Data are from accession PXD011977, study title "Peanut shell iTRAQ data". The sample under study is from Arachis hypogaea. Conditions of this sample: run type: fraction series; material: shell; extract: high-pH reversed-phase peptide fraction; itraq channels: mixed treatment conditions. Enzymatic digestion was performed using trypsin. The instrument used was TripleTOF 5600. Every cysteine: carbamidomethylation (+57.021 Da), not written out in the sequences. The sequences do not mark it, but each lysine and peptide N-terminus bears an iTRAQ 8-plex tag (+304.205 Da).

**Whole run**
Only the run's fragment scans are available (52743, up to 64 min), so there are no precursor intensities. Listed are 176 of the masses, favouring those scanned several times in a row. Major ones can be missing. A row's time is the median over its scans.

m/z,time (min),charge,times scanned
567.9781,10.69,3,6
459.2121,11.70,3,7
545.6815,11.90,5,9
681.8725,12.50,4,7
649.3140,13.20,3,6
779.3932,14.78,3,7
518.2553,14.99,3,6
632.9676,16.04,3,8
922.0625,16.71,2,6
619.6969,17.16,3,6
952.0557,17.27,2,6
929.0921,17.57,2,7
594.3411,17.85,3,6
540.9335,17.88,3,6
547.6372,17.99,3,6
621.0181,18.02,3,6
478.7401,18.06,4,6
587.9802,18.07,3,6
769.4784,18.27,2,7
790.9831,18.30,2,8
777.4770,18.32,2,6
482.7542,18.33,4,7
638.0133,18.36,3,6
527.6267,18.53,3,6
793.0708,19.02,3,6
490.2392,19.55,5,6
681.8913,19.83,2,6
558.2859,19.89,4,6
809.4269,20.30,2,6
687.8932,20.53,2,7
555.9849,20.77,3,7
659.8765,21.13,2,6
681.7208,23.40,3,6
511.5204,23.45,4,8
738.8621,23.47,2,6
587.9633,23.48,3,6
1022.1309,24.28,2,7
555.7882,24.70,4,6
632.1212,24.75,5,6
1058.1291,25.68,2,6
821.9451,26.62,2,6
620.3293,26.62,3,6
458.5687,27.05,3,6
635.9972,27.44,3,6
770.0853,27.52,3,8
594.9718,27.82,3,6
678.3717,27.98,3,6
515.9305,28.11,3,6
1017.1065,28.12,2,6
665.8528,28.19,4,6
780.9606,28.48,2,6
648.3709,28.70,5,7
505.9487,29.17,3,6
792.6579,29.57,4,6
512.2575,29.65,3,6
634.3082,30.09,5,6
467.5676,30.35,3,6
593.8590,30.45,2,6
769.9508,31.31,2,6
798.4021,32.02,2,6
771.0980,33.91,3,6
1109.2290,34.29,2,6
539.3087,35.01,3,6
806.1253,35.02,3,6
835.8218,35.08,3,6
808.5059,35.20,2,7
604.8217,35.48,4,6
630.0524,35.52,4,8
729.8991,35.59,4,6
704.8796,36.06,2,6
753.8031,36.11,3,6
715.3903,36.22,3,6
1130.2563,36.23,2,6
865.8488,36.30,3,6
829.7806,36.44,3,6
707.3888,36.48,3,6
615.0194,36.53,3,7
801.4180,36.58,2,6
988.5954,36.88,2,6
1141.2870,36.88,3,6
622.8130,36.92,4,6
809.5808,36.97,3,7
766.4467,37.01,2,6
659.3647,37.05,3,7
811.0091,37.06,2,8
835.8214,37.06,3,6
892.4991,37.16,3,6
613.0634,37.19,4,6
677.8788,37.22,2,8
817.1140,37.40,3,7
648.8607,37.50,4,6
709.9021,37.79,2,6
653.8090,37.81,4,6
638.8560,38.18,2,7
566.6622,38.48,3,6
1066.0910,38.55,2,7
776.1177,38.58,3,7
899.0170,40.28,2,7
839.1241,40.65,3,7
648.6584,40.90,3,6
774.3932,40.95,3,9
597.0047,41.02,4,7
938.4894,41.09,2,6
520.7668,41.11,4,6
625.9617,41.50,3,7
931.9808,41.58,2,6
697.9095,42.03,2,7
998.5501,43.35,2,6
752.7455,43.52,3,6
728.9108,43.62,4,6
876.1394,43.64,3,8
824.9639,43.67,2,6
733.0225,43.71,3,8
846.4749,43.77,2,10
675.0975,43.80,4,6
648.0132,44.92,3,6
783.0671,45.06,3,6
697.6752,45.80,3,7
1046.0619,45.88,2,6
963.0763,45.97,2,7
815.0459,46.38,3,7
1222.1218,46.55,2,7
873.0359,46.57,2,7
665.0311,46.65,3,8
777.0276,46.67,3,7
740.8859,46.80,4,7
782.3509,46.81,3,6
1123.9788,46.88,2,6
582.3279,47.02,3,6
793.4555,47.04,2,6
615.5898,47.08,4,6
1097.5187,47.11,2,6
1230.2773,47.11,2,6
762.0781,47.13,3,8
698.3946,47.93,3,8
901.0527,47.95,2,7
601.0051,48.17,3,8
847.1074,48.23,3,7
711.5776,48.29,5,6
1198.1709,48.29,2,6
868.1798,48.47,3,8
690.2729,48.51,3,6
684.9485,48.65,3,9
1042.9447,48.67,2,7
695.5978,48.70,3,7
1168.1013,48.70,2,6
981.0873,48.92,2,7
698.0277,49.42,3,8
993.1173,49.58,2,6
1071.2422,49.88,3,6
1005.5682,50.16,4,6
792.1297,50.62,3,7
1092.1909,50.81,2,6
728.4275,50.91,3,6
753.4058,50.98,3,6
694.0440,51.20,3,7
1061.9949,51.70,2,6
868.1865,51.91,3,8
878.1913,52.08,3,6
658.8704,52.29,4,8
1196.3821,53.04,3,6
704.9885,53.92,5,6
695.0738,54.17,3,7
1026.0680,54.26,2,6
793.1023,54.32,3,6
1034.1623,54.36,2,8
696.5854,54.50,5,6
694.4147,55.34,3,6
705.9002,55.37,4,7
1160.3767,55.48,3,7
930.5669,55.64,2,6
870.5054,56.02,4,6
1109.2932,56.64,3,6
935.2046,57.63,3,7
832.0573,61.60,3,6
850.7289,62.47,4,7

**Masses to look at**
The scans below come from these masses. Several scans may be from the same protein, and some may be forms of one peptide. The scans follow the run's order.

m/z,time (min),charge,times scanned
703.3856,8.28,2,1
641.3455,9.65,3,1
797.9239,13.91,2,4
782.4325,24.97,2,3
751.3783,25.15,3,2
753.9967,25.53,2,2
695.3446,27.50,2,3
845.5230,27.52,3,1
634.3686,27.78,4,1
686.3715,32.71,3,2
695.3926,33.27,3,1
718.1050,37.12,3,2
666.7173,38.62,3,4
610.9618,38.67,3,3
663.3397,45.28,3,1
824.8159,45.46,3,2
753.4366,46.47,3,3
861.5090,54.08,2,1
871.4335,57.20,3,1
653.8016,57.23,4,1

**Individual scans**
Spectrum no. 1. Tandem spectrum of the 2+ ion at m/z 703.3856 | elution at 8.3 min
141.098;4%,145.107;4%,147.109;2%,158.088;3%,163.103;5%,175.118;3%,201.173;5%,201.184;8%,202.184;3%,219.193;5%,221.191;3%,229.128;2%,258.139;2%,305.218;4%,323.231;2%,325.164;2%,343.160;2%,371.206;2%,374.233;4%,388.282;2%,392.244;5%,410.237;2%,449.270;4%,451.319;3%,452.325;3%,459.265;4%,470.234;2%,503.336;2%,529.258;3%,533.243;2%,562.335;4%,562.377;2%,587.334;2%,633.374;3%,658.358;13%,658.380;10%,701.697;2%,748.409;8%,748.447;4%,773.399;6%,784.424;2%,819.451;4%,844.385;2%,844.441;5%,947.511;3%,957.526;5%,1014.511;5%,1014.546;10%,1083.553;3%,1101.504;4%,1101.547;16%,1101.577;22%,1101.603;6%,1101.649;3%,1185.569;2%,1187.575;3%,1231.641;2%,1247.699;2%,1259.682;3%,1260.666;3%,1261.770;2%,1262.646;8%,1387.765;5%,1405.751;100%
Peak identities: y1 +R (175.118); y5 (459.265); y6 +Q (587.334); y7 +A (658.358); y8 +D (773.399); y9 +A (844.441); y10 +L (957.526); y11 +G (1014.546); b1 +S (392.244); b2 +G (449.270); b5 +LAD (748.409); b6 +A (819.451); b7 +Q (947.511); b11 (1231.641); y2-NH3 (229.128); y4-NH3 (371.206)
Top hit: SGLADAQAAAAR
Confidence: 0.99

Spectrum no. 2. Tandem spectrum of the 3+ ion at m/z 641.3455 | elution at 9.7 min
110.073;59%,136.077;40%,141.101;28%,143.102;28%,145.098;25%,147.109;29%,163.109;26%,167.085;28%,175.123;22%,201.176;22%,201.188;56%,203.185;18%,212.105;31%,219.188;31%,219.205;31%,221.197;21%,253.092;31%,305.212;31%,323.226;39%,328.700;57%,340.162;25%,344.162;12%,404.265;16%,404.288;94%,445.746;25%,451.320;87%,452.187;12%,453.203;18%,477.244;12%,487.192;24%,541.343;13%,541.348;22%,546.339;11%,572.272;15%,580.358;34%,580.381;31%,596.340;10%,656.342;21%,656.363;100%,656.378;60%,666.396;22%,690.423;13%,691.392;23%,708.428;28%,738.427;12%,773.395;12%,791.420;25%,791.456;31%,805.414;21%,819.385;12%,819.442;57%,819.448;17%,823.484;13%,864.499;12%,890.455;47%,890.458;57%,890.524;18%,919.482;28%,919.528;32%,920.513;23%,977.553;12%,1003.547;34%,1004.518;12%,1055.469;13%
Peak identities: y1 +K (451.320); y2 +E (580.358); y3 +Q (708.428); y5 +PN (919.528); b1 +V (404.288); b2 +H (541.343); b3 +D (656.363); b4 +Y (819.442); b5 +A (890.458); b5++ (445.746); b6 +I (1003.547); y3-H2O (690.423); y3-NH3 (691.392); internal-PNQ (340.162); imm. H (110.073); imm. Y (136.077)
Top hit: VHDYAIPNQEK
Confidence: 0.99

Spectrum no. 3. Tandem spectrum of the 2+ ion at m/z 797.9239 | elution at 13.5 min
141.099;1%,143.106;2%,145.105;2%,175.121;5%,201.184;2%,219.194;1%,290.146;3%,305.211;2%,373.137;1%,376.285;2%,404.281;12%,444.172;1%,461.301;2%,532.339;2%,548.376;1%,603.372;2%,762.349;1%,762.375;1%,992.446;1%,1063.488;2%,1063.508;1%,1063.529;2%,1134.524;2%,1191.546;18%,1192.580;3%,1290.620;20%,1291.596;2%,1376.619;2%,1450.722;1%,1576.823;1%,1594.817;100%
Peak identities: y1 +R (175.121); y2 +D (290.146); y6 (762.375); y8 +TE (992.446); y9 +A (1063.488); y10 +A (1134.524); y11 +G (1191.546); b1 +V (404.281); b2 +G (461.301); b3 +A (532.339); b4 +A (603.372); a1 (376.285); p (1594.817); whole tag (305.211)
Top hit: VGAATETELEDR
Confidence: 0.99

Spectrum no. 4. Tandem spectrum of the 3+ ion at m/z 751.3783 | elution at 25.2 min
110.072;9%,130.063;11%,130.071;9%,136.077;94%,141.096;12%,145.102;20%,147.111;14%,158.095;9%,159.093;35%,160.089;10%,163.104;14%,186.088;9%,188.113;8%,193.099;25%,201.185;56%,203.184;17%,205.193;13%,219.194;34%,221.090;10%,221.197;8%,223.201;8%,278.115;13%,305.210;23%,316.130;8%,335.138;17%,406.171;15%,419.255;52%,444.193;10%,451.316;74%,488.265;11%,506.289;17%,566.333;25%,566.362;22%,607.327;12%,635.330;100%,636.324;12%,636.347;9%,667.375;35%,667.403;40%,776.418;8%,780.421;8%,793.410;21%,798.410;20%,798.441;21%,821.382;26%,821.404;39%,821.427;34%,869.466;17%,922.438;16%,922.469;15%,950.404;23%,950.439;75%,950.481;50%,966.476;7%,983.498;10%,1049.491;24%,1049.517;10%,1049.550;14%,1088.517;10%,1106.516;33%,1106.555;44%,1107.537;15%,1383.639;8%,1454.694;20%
Peak identities: y1 +K (451.316); y3 +TD (667.403); y4 +M (798.441); y5 +A (869.466); y6 +N (983.498); b1 +N (419.255); b2 +S (506.289); b3 +E (635.330); b4 +W (821.404); b5 +E (950.439); b6 +V (1049.517); b7 +G (1106.555); b9 +YN (1383.639); b10 +A (1454.694); y4-H2O (780.421); y6-NH3 (966.476); b7-H2O (1088.517); a3 (607.327); a4 (793.410); internal-NA (186.088); internal-GY-CO (193.099); internal-GY (221.090); internal-YN (278.115); internal-EW (316.130); internal-GYNA (406.171); imm. Y (136.077); imm. W (159.093); whole tag (305.210)
Top hit: NSEWEVGYNAMTDK
Confidence: 0.99

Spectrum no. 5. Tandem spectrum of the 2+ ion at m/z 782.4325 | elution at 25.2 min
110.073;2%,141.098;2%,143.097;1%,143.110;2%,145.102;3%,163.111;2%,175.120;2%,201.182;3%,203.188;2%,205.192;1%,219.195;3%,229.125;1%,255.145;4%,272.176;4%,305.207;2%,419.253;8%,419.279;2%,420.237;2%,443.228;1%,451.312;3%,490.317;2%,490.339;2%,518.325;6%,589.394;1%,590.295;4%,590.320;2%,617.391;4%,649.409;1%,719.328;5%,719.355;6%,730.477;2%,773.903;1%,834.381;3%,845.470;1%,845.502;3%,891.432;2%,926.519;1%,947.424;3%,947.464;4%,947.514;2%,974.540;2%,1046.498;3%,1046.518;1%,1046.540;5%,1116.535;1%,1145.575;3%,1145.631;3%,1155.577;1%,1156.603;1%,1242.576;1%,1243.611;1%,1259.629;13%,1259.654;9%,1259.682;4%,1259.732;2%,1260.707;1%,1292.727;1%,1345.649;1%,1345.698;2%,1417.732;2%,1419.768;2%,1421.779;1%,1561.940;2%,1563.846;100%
Peak identities: y1 +R (175.120); y2 +P (272.176); y4 +GN (443.228); y5 +F (590.295); y6 +E (719.355); y7 +D (834.381); y8 +L (947.464); y9 +V (1046.518); y10 +V (1145.575); b1 +N (419.253); b2 +V (518.325); b3 +V (617.391); b4 +L (730.477); b5 +D (845.502); b6 +E (974.540); y2-NH3 (255.145); a2 (490.339); a3 (589.394); p-NH3++ (773.903); p (1563.846)
Top hit: NVVLDEFGNPR
Confidence: 0.99

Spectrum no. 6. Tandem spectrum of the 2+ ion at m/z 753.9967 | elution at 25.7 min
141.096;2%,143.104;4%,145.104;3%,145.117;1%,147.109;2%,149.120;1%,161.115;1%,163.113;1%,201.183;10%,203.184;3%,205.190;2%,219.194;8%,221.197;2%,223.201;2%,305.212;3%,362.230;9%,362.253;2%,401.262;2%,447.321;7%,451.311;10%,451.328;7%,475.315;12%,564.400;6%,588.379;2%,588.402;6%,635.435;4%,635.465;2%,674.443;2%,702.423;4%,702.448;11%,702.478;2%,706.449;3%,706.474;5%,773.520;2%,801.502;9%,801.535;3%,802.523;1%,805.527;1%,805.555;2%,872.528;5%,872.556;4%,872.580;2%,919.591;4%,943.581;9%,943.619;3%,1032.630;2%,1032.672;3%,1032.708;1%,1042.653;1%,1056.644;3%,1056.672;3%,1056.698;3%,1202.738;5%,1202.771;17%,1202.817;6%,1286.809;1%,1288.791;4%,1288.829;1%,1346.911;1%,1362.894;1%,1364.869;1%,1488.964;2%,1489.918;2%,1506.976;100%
Peak identities: y1 +K (451.311); y2 +I (564.400); y3 +A (635.435); y4 +A (706.474); y5 +V (805.555); y6 +N (919.591); y7 +L (1032.672); b1 +G (362.230); b2 +I (475.315); b3 +L (588.402); b4 +N (702.448); b5 +V (801.502); b6 +A (872.556); b7 +A (943.581); b8 +I (1056.672); a2 (447.321); a4 (674.443); a5 (773.520); p (1506.976); whole tag (305.212)
Top hit: GILNVAAIK
Confidence: 0.99

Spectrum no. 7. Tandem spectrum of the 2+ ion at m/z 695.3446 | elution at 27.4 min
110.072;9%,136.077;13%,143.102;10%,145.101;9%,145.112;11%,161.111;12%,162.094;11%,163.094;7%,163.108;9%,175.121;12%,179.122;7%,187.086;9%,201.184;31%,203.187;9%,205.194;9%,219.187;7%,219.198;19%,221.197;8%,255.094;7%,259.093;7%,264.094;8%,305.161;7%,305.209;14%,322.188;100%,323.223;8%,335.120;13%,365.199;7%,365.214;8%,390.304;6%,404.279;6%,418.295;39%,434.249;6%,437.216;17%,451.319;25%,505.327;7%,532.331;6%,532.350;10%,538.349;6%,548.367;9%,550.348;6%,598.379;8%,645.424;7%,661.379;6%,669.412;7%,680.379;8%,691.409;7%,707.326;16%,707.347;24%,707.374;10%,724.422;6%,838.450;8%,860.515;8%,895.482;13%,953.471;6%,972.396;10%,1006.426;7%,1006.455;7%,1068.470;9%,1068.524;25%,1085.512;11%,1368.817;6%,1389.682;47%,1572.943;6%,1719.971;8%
Peak identities: y1 +R (175.121); y2 +F (322.188); y3 +N[Deamidated] (437.216); y8 (972.396); b1 +I (418.295); b2 +S (505.327); b5 +ADF (838.450); b6 +D (953.471); b7 +N[Deamidated] (1068.524); y2-NH3 (305.161); a1 (390.304); a3 (548.367); p (1389.682); whole tag (305.209)
Top hit: ISADFDN[Deamidated]FR
Confidence: 0.99

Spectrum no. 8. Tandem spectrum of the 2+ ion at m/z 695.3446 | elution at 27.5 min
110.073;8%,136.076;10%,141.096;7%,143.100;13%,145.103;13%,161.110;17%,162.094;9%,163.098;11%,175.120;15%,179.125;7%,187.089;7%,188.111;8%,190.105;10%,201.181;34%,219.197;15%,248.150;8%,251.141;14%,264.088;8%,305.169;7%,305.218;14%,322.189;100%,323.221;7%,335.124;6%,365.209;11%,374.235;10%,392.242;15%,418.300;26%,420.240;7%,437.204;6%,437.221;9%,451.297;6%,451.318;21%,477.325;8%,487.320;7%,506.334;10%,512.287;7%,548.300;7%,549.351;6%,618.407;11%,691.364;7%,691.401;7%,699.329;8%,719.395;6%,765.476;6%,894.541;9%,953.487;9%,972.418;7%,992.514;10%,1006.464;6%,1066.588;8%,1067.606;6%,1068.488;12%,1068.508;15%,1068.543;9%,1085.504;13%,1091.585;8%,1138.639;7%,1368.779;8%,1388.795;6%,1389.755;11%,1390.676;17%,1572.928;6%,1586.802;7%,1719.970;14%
The same precursor as scan 7 and at about the same time. Shared peaks include scan 7's b1, b6, b7, y1, y2, y3 and y8.
Peak identities: y1 +R (175.120); y2 +F (322.189); y3 +N[Deamidated] (437.221); y5 +FD (699.329); y8 +SAD (972.418); b1 +I (418.300); b4 +SAD (691.401); b6 +FD (953.487); b7 +N[Deamidated] (1068.508); b2-H2O (487.320); a2 (477.325); whole tag (305.218)
Top hit: ISADFDN[Deamidated]FR
Confidence: 0.99

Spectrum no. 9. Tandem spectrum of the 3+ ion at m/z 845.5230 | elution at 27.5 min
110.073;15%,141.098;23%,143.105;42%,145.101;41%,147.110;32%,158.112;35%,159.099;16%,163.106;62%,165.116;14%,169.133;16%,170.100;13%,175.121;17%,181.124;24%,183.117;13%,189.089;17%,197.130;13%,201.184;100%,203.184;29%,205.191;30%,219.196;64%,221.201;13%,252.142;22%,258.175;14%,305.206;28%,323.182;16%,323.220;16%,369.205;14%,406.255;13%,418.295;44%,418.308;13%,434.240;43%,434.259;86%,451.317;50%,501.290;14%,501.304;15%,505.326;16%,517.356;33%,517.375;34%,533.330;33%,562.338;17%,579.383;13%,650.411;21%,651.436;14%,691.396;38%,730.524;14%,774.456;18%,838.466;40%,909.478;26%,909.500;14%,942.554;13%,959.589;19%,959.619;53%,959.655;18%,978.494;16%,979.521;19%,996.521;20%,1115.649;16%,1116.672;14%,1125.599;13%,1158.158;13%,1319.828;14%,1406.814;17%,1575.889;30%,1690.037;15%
Peak identities: y1 +K (451.317); y2 +Q (579.383); y3 +A (650.411); y6 +PVI (959.619); b1 +E (434.259); b2 +V (533.330); b4 +TG (691.396); b5 +F (838.466); b6 +A (909.500); b7 +S (996.521); b9 +FK (1575.889); y12-NH3++ (942.554); b8-H2O (1125.599); a1 (406.255); a2 (505.326)
Top hit: EVTGFASFKPVIAQK
Confidence: 0.99

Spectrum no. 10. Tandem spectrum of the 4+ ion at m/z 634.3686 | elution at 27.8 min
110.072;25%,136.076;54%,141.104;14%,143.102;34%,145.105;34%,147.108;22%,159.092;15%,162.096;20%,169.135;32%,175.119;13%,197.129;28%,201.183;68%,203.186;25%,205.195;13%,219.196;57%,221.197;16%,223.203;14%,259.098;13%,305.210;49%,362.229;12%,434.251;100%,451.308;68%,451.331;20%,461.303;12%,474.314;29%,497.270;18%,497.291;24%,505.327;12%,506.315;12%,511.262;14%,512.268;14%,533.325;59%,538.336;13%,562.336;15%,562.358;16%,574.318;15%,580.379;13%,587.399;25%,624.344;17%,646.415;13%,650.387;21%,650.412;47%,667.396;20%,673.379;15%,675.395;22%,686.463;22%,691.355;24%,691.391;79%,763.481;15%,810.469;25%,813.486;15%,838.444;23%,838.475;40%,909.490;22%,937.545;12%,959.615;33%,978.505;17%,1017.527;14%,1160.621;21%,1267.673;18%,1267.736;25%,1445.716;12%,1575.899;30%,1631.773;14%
Same neutral mass as scan 9, in a different charge state and at about the same time. Recurring here: that scan's b1, b2, b4, b5, b6, b9, y3 and y6.
Peak identities: y3 +AQK (650.412); y6 +PVI (959.615); b1 +E (434.251); b2 +V (533.325); b4 +TG (691.391); b5 +F (838.475); b6 +A (909.490); b9 +SFK (1575.899); y2-NH3 (562.358); b4-H2O (673.379); b7-H2O (978.505); a2 (505.327); a5 (810.469); whole tag (305.210)
Top hit: EVTGFASFKPVIAQK
Confidence: 0.99

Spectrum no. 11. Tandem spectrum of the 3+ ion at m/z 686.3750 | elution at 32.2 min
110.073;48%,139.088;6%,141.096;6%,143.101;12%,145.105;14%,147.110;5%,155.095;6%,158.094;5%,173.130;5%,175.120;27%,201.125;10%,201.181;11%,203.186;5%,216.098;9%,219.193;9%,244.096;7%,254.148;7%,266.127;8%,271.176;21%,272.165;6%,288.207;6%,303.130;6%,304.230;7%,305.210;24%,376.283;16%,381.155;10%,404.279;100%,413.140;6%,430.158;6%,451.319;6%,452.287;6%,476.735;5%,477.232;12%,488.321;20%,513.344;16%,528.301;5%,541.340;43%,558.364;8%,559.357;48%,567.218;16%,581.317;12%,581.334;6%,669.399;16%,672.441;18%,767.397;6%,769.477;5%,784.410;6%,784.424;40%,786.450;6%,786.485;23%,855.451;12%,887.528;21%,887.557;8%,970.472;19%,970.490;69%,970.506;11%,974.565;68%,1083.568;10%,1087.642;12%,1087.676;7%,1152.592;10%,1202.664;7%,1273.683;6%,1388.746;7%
Peak identities: y1 +R (175.120); y2 +L (288.207); y4 +SL (488.321); y5 +A (559.357); y6 +L (672.441); y7 +N (786.485); y8 +T (887.528); y9 +S (974.565); y10 +I (1087.642); y11 +D (1202.664); y13 +DA (1388.746); b1 +V (404.279); b2 +H (541.340); b2++ (271.176); b3 +Q (669.399); b4 +D (784.424); b5 +A (855.451); b6 +D (970.490); b7 +I (1083.568); y1-NH3 (158.094); b4-NH3 (767.397); b6-H2O++ (476.735); b6-NH3++ (477.232); b8-H2O (1152.592); a1 (376.283); a2 (513.344); internal-IS-CO (173.130); internal-IS (201.125); internal-TN (216.098); internal-HQ (266.127); internal-STN (303.130); internal-HQD (381.155); internal-QDAD (430.158); imm. H (110.073); whole tag (305.210)
Top hit: VHQDADISTNLASLLR
Confidence: 0.99

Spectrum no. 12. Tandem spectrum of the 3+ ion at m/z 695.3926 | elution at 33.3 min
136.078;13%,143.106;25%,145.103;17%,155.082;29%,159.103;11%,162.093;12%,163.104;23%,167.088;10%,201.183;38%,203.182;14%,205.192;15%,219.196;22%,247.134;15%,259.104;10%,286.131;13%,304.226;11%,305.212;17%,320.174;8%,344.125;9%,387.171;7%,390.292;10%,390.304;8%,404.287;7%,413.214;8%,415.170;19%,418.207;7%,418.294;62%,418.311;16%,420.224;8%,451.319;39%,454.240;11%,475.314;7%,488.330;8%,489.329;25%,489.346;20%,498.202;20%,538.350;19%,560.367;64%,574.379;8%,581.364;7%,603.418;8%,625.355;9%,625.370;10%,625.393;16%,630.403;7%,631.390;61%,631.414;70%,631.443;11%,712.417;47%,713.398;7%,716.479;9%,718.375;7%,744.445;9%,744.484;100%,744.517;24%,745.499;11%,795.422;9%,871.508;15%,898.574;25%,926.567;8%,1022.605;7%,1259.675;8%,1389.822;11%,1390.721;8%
Peak identities: y1 +K (451.319); y2 +S (538.350); y3 +S (625.393); y4 +S (712.417); b1 +I (418.294); b2 +A (489.329); b3 +A (560.367); b4 +A (631.414); b5 +L (744.484); b7 +PG (898.574); b10 +MET (1259.675); a1 (390.304); internal-PG (155.082); whole tag (305.212)
Top hit: IAAALPGMETLSSSK
Confidence: 0.99

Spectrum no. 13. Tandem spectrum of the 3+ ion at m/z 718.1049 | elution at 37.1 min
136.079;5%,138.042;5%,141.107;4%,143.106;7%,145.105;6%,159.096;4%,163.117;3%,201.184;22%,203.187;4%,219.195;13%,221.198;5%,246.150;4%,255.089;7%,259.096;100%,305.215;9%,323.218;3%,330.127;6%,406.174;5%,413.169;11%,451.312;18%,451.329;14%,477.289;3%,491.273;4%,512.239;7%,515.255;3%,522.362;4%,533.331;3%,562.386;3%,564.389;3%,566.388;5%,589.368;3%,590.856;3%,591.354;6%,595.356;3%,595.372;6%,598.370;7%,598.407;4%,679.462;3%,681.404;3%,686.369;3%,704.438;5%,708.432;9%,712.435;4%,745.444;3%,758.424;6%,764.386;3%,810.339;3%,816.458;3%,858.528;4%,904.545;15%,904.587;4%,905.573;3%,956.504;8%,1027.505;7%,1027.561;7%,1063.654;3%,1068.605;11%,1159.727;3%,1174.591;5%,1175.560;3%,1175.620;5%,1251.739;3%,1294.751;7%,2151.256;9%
Peak identities: y1 +K (451.312); y2 +F (598.370); y3 +F (745.444); y4 +L (858.528); b3++ +TKD (477.289); b4 +D (1068.605); b5++ +I (591.354); b6 +L (1294.751); b7++ +L (704.438); p-NH3+++ (712.435)
Top hit: TKDDILLFFK
Confidence: 0.90

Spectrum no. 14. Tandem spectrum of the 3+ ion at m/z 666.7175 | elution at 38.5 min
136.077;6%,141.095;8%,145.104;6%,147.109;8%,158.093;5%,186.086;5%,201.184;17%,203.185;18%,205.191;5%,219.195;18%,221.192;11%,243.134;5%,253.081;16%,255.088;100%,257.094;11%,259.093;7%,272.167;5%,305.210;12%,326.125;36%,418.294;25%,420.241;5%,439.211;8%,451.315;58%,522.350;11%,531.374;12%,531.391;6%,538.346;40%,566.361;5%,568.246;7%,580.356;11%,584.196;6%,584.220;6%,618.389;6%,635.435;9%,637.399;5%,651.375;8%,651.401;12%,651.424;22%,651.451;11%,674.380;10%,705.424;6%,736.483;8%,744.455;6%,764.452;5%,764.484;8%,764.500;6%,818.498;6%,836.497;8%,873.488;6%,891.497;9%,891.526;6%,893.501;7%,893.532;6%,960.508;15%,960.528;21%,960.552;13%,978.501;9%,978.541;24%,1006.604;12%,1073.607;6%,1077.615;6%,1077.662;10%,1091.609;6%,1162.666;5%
Peak identities: y1 +K (451.315); y2 +S (538.346); y3 +L (651.424); y5 +NA (836.497); b1 +L (418.294); b2 +L (531.374); b6 (891.497); b7 +S (978.541); b8 +L (1091.609); b9 +A (1162.666); y5-H2O (818.498); b5-H2O (744.455); b6-H2O (873.488); b7-H2O (960.528); b8-H2O (1073.607); whole tag (305.210)
Top hit: LLSGSESLANALSK
Confidence: 0.99

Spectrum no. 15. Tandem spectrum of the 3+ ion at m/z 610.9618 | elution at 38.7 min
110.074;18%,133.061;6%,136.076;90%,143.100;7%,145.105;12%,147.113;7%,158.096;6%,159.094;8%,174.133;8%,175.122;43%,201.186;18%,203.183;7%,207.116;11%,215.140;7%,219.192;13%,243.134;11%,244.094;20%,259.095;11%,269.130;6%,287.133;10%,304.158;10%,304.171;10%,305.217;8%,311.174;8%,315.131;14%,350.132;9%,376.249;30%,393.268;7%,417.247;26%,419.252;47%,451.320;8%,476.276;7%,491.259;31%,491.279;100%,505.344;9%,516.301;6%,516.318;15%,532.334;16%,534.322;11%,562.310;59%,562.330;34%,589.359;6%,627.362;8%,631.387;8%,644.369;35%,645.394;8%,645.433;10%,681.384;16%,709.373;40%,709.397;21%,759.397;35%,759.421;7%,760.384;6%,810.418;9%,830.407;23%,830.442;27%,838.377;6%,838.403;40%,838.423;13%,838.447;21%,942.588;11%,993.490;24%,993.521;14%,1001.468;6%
Peak identities: y2 +ER (304.158); y3 +L (417.247); y4 +V (516.318); y5 +Q (644.369); y6 +D (759.397); y7 +A (830.442); y8 +Y (993.490); b1 +A (376.249); b2 +D (491.279); b3 +A (562.310); b4 +F (709.373); b5 +E (838.423); b6 +Y (1001.468); y2-NH3 (287.133); a3 (534.322); a4 (681.384); internal-LE-CO (215.140); internal-LE (243.134); internal-DQ (244.094); internal-ADQ (315.131); internal-YAD (350.132); imm. Y (136.076)
Top hit: ADAFEYADQVLER
Confidence: 0.99

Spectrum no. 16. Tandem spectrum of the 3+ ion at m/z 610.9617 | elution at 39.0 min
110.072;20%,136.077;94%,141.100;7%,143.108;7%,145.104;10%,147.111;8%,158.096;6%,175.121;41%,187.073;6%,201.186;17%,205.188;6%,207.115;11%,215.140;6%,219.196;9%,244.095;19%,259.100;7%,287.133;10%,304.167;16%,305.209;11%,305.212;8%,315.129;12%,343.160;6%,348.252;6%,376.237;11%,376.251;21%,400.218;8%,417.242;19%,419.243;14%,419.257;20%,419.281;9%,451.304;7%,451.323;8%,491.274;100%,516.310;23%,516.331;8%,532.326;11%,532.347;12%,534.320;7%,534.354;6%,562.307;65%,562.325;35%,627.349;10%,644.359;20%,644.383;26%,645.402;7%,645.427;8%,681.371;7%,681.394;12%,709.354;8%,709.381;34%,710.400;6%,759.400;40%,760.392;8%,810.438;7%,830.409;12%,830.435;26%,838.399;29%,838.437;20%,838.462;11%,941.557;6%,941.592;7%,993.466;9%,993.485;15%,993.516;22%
Same precursor as scan 15 and at about the same time. Recurring here: that scan's b4, b5, y3, y4, y5, y6, y7 and y8.
Peak identities: y1 +R (175.121); y2 +E (304.167); y3 +L (417.242); y4 +V (516.310); y5 +Q (644.383); y6 +D (759.400); y7 +A (830.435); y8 +Y (993.485); b1 +A (376.251); b2 +D (491.274); b3 +A (562.307); b4 +F (709.381); b5 +E (838.437); y2-NH3 (287.133); y3-NH3 (400.218); y5-NH3 (627.349); a1 (348.252); a3 (534.320); internal-DA (187.073); internal-DQ (244.095); internal-ADQ (315.129); internal-DQV (343.160); imm. Y (136.077); whole tag (305.212)
Top hit: ADAFEYADQVLER
Confidence: 0.99

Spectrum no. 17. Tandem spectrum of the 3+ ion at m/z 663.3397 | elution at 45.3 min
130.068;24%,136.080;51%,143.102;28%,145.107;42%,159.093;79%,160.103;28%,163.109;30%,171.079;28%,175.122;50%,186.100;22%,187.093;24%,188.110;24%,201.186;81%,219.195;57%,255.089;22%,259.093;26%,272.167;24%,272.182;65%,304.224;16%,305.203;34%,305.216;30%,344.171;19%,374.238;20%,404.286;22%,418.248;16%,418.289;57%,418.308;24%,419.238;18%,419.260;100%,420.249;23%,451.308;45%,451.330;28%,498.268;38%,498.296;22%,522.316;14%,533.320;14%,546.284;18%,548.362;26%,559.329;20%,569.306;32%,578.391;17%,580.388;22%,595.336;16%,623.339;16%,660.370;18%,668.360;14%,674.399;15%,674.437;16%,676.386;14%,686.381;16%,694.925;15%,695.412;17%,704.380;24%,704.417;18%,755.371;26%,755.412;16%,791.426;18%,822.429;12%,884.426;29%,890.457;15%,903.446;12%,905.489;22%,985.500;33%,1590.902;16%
Peak identities: y1 +R (175.122); y2 +P (272.167); y4 +PE (498.268); y5 +A (569.306); y6 +W (755.371); y7 +E (884.426); b1 +N (419.260); b4 +PTS (704.380); b5 +W (890.457); b2-H2O (498.296); b4-H2O (686.381); imm. W (159.093)
Top hit: NPTSWLTEWAPEPR
Confidence: 0.99

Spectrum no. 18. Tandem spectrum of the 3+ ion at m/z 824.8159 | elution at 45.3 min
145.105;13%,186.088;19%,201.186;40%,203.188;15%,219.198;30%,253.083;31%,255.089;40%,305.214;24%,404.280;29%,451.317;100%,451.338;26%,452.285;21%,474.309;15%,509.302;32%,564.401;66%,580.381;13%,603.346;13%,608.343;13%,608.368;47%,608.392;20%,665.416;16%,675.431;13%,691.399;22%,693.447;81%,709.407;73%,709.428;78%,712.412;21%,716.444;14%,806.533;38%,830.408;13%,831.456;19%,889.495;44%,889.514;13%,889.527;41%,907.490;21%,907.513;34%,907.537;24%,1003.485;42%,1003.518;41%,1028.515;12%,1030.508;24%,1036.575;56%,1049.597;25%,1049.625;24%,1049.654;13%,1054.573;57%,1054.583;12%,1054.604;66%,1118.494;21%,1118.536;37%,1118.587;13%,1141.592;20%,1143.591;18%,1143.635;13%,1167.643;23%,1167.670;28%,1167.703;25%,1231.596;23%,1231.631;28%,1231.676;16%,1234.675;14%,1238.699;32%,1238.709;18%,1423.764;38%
Peak identities: y1 +K (451.317); y2 +I (564.401); y3 +E (693.447); y4 +L (806.533); y6 +DQ (1049.625); y8 +NA (1234.675); b1 +F (452.285); b2 +G (509.302); b3 +V (608.368); b4 +T (709.428); b6 +PT (907.513); b7 +F (1054.583); b8 +L (1167.670); b9 +A (1238.709); b11 +NA (1423.764); y3-H2O (675.431); b4-H2O (691.399); b6-H2O (889.514); b7-H2O (1036.575); a3 (580.381); whole tag (305.214)
Top hit: FGVTPTFLANADQLEIK
Confidence: 0.99

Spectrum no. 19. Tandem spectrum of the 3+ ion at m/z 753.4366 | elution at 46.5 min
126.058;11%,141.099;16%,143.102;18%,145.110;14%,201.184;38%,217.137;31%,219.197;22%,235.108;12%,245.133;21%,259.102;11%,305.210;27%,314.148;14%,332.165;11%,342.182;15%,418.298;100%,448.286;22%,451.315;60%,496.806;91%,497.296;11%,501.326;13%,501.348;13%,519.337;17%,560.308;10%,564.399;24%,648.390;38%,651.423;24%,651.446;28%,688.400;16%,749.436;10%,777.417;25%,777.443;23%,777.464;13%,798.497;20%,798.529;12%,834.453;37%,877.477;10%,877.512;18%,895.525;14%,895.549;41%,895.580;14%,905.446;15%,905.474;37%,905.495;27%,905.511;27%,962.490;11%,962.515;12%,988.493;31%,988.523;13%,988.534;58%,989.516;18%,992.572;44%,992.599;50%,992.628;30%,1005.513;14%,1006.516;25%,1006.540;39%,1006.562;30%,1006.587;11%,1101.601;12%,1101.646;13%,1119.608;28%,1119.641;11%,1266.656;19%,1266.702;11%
Peak identities: y1 +K (451.315); y2 +L (564.399); y3 +S (651.423); y4 +F (798.497); y5 +P (895.549); y5++ (448.286); y6 +P (992.599); y6++ (496.806); b1 +I (418.298); b2 +T (519.337); b3 +E (648.390); b4 +E (777.417); b5 +G (834.453); b6 +A (905.495); b7 +T (1006.540); b8 +L (1119.608); b9 +F (1266.702); b2-H2O (501.326); b7-H2O (988.523); b8-H2O (1101.601); a4 (749.436); internal-FS (235.108); internal-FPP (342.182); whole tag (305.210)
Top hit: ITEEGATLFPPFSLK
Confidence: 0.99

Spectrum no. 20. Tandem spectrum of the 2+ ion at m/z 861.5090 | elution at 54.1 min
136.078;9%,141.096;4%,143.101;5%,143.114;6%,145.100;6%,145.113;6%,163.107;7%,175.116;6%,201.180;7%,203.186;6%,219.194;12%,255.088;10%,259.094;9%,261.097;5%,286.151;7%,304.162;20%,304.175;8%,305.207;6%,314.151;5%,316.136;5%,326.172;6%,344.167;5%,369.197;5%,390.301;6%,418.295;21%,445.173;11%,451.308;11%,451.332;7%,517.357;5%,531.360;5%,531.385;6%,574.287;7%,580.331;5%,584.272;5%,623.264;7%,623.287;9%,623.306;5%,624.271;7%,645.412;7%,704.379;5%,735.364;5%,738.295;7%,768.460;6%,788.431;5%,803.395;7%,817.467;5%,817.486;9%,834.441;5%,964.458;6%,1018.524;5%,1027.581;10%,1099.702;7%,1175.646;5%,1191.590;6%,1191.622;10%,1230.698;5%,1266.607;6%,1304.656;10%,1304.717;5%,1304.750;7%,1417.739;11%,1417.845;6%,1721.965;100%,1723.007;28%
Peak identities: y1 +R (175.116); y2 +E (304.162); y5 +GFD (623.287); y6 +D (738.295); y8 +LI (964.458); y11 +GGL (1191.590); y12 +I (1304.656); b1 +L (418.295); b2 +I (531.385); b4 +GG (645.412); b8 (1099.702); y2-H2O (286.151); a1 (390.301); p (1721.965)
Top hit: LIGGLLIDGFDER
Confidence: 0.99

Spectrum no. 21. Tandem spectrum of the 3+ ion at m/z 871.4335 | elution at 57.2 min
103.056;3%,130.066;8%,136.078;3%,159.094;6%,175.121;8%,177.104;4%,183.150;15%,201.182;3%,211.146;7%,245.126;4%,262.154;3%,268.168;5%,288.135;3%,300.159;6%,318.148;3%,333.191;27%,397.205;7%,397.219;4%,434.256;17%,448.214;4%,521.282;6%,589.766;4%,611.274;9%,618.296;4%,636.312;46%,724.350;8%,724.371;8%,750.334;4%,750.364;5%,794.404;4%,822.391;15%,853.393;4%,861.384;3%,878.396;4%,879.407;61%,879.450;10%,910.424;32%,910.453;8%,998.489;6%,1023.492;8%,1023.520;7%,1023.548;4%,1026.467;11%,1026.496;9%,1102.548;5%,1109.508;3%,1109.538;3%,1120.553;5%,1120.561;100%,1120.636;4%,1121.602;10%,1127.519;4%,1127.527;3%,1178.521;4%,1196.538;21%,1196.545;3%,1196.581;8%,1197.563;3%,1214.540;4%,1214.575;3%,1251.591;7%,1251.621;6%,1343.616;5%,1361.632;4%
Peak identities: y1 +R (175.121); y2 +S (262.154); y3 +A (333.191); y4 +D (448.214); y5 +Y (611.274); y6 +L (724.371); y7 +E (853.393); y8 +G (910.424); y9 +L (1023.520); y10 +P (1120.561); y11 +M (1251.591); b1 +E (434.256); b2 +S (521.282); b3 +D (636.312); b4 +W (822.391); b5 +G (879.407); b6 +F (1026.496); b7 +T (1127.527); b8 +S (1214.575); b9 +F (1361.632); y2-NH3 (245.126); y10-H2O (1102.548); b3-H2O (618.296); b7-H2O (1109.508); b8-H2O (1196.545); b9-H2O (1343.616); a6 (998.489); internal-PL-CO (183.150); internal-PL (211.146); internal-PLGE (397.205); imm. Y (136.078); imm. W (159.094)
Top hit: ESDWGFTSFMPLGELYDASR
Confidence: 0.99

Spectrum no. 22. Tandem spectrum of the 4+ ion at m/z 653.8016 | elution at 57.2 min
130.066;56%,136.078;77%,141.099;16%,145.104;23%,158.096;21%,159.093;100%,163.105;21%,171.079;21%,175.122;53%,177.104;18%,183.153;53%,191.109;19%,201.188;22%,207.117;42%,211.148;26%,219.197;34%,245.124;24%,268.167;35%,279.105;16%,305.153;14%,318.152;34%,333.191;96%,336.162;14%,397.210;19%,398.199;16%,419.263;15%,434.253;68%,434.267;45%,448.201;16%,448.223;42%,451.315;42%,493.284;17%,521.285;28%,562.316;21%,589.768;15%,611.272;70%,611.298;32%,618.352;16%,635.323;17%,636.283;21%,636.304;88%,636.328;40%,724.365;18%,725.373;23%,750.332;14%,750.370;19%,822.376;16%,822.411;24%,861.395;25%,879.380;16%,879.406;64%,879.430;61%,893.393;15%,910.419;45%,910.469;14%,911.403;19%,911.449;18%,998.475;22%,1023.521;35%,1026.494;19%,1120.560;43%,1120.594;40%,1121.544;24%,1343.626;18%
Same neutral mass as scan 21, at another charge and at about the same time. Recurring here: scan 21's y1, y3, y4, y5, y6, y8, y9 and y10.
Peak identities: y1 +R (175.122); y3 +AS (333.191); y4 +D (448.223); y5 +Y (611.272); y6 +L (724.365); y8 +GE (910.419); y9 +L (1023.521); y10 +P (1120.560); b1 +E (434.253); b2 +S (521.285); b3 +D (636.304); b5 +WG (879.406); b6 +F (1026.494); y2-NH3 (245.124); y8-NH3 (893.393); b5-H2O (861.395); b9-H2O (1343.626); a2 (493.284); internal-PLG (268.167); internal-PLGE (397.210); imm. Y (136.078); imm. W (159.093)
Top hit: ESDWGFTSFMPLGELYDASR
Confidence: 0.99

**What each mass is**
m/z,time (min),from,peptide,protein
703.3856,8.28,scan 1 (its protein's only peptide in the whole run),SGLADAQAAAAR,STI1 domain-containing protein (A0A445ASP6) (rests on one peptide)
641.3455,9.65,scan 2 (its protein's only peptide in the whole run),VHDYAIPNQEK,Uncharacterized protein (A0A445CYG4) (rests on one peptide)
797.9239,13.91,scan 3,VGAATETELEDR,RuBisCO large subunit-binding protein subunit alpha (A0A445E4X3)
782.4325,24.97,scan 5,NVVLDEFGNPR,RuBisCO large subunit-binding protein subunit alpha (A0A445E4X3)
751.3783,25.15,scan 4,NSEWEVGYNAMTDK,RuBisCO large subunit-binding protein subunit alpha (A0A445E4X3)
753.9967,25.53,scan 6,GILNVAAIK,RuBisCO large subunit-binding protein subunit alpha (A0A445E4X3)
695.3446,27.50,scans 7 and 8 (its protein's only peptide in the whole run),ISADFDN[Deamidated]FR,GrpE protein homolog (A0A444X0M6) (rests on one peptide)
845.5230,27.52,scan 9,EVTGFASFKPVIAQK,"Acyl-coenzyme A oxidase 4, peroxisomal (A0A445AKC8)"
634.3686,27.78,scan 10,EVTGFASFKPVIAQK,"Acyl-coenzyme A oxidase 4, peroxisomal (A0A445AKC8)"
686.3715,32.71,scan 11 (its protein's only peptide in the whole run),VHQDADISTNLASLLR,Deoxyuridine 5'-triphosphate nucleotidohydrolase (A0A444YBX9) (rests on one peptide)
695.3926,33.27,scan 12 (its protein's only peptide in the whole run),IAAALPGMETLSSSK,Ras-related protein (A0A445ES73) (rests on one peptide)
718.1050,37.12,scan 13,TKDDILLFFK,ubiquitinyl hydrolase 1 (A0A445C4I0)
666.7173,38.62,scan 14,LLSGSESLANALSK,Ureidoglycolate hydrolase (A0A444XQR9)
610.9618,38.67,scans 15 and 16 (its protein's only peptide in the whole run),ADAFEYADQVLER,UPF0603 protein (A0A444XLM2) (rests on one peptide)
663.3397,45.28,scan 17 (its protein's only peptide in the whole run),NPTSWLTEWAPEPR,Calcium permeable stress-gated cation channel (A0A445AY15) (rests on one peptide)
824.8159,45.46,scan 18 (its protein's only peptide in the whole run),FGVTPTFLANADQLEIK,glutamate synthase (ferredoxin) (A0A444YHX7) (rests on one peptide)
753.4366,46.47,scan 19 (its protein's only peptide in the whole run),ITEEGATLFPPFSLK,Proteasome subunit beta (A0A445D987) (rests on one peptide)
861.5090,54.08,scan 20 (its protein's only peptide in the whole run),LIGGLLIDGFDER,Fucosyltransferase (A0A445EJG5) (rests on one peptide)
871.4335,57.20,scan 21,ESDWGFTSFMPLGELYDASR,ubiquitinyl hydrolase 1 (A0A445C4I0)
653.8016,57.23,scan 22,ESDWGFTSFMPLGELYDASR,ubiquitinyl hydrolase 1 (A0A445C4I0)

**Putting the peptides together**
- Scans 3, 4, 5 and 6: 4 peptides of RuBisCO large subunit-binding protein subunit alpha (Ahy_A03g016918, A0A445E4X3). These scans cover residues 154-164, 385-393, 497-508 and 589-602 of its 658 residues.
- Scans 13, 21 and 22: 2 peptides of ubiquitinyl hydrolase 1 (Ahy_A07g031608, A0A445C4I0). These scans cover residues 146-165 and 688-697 of its 1173 residues.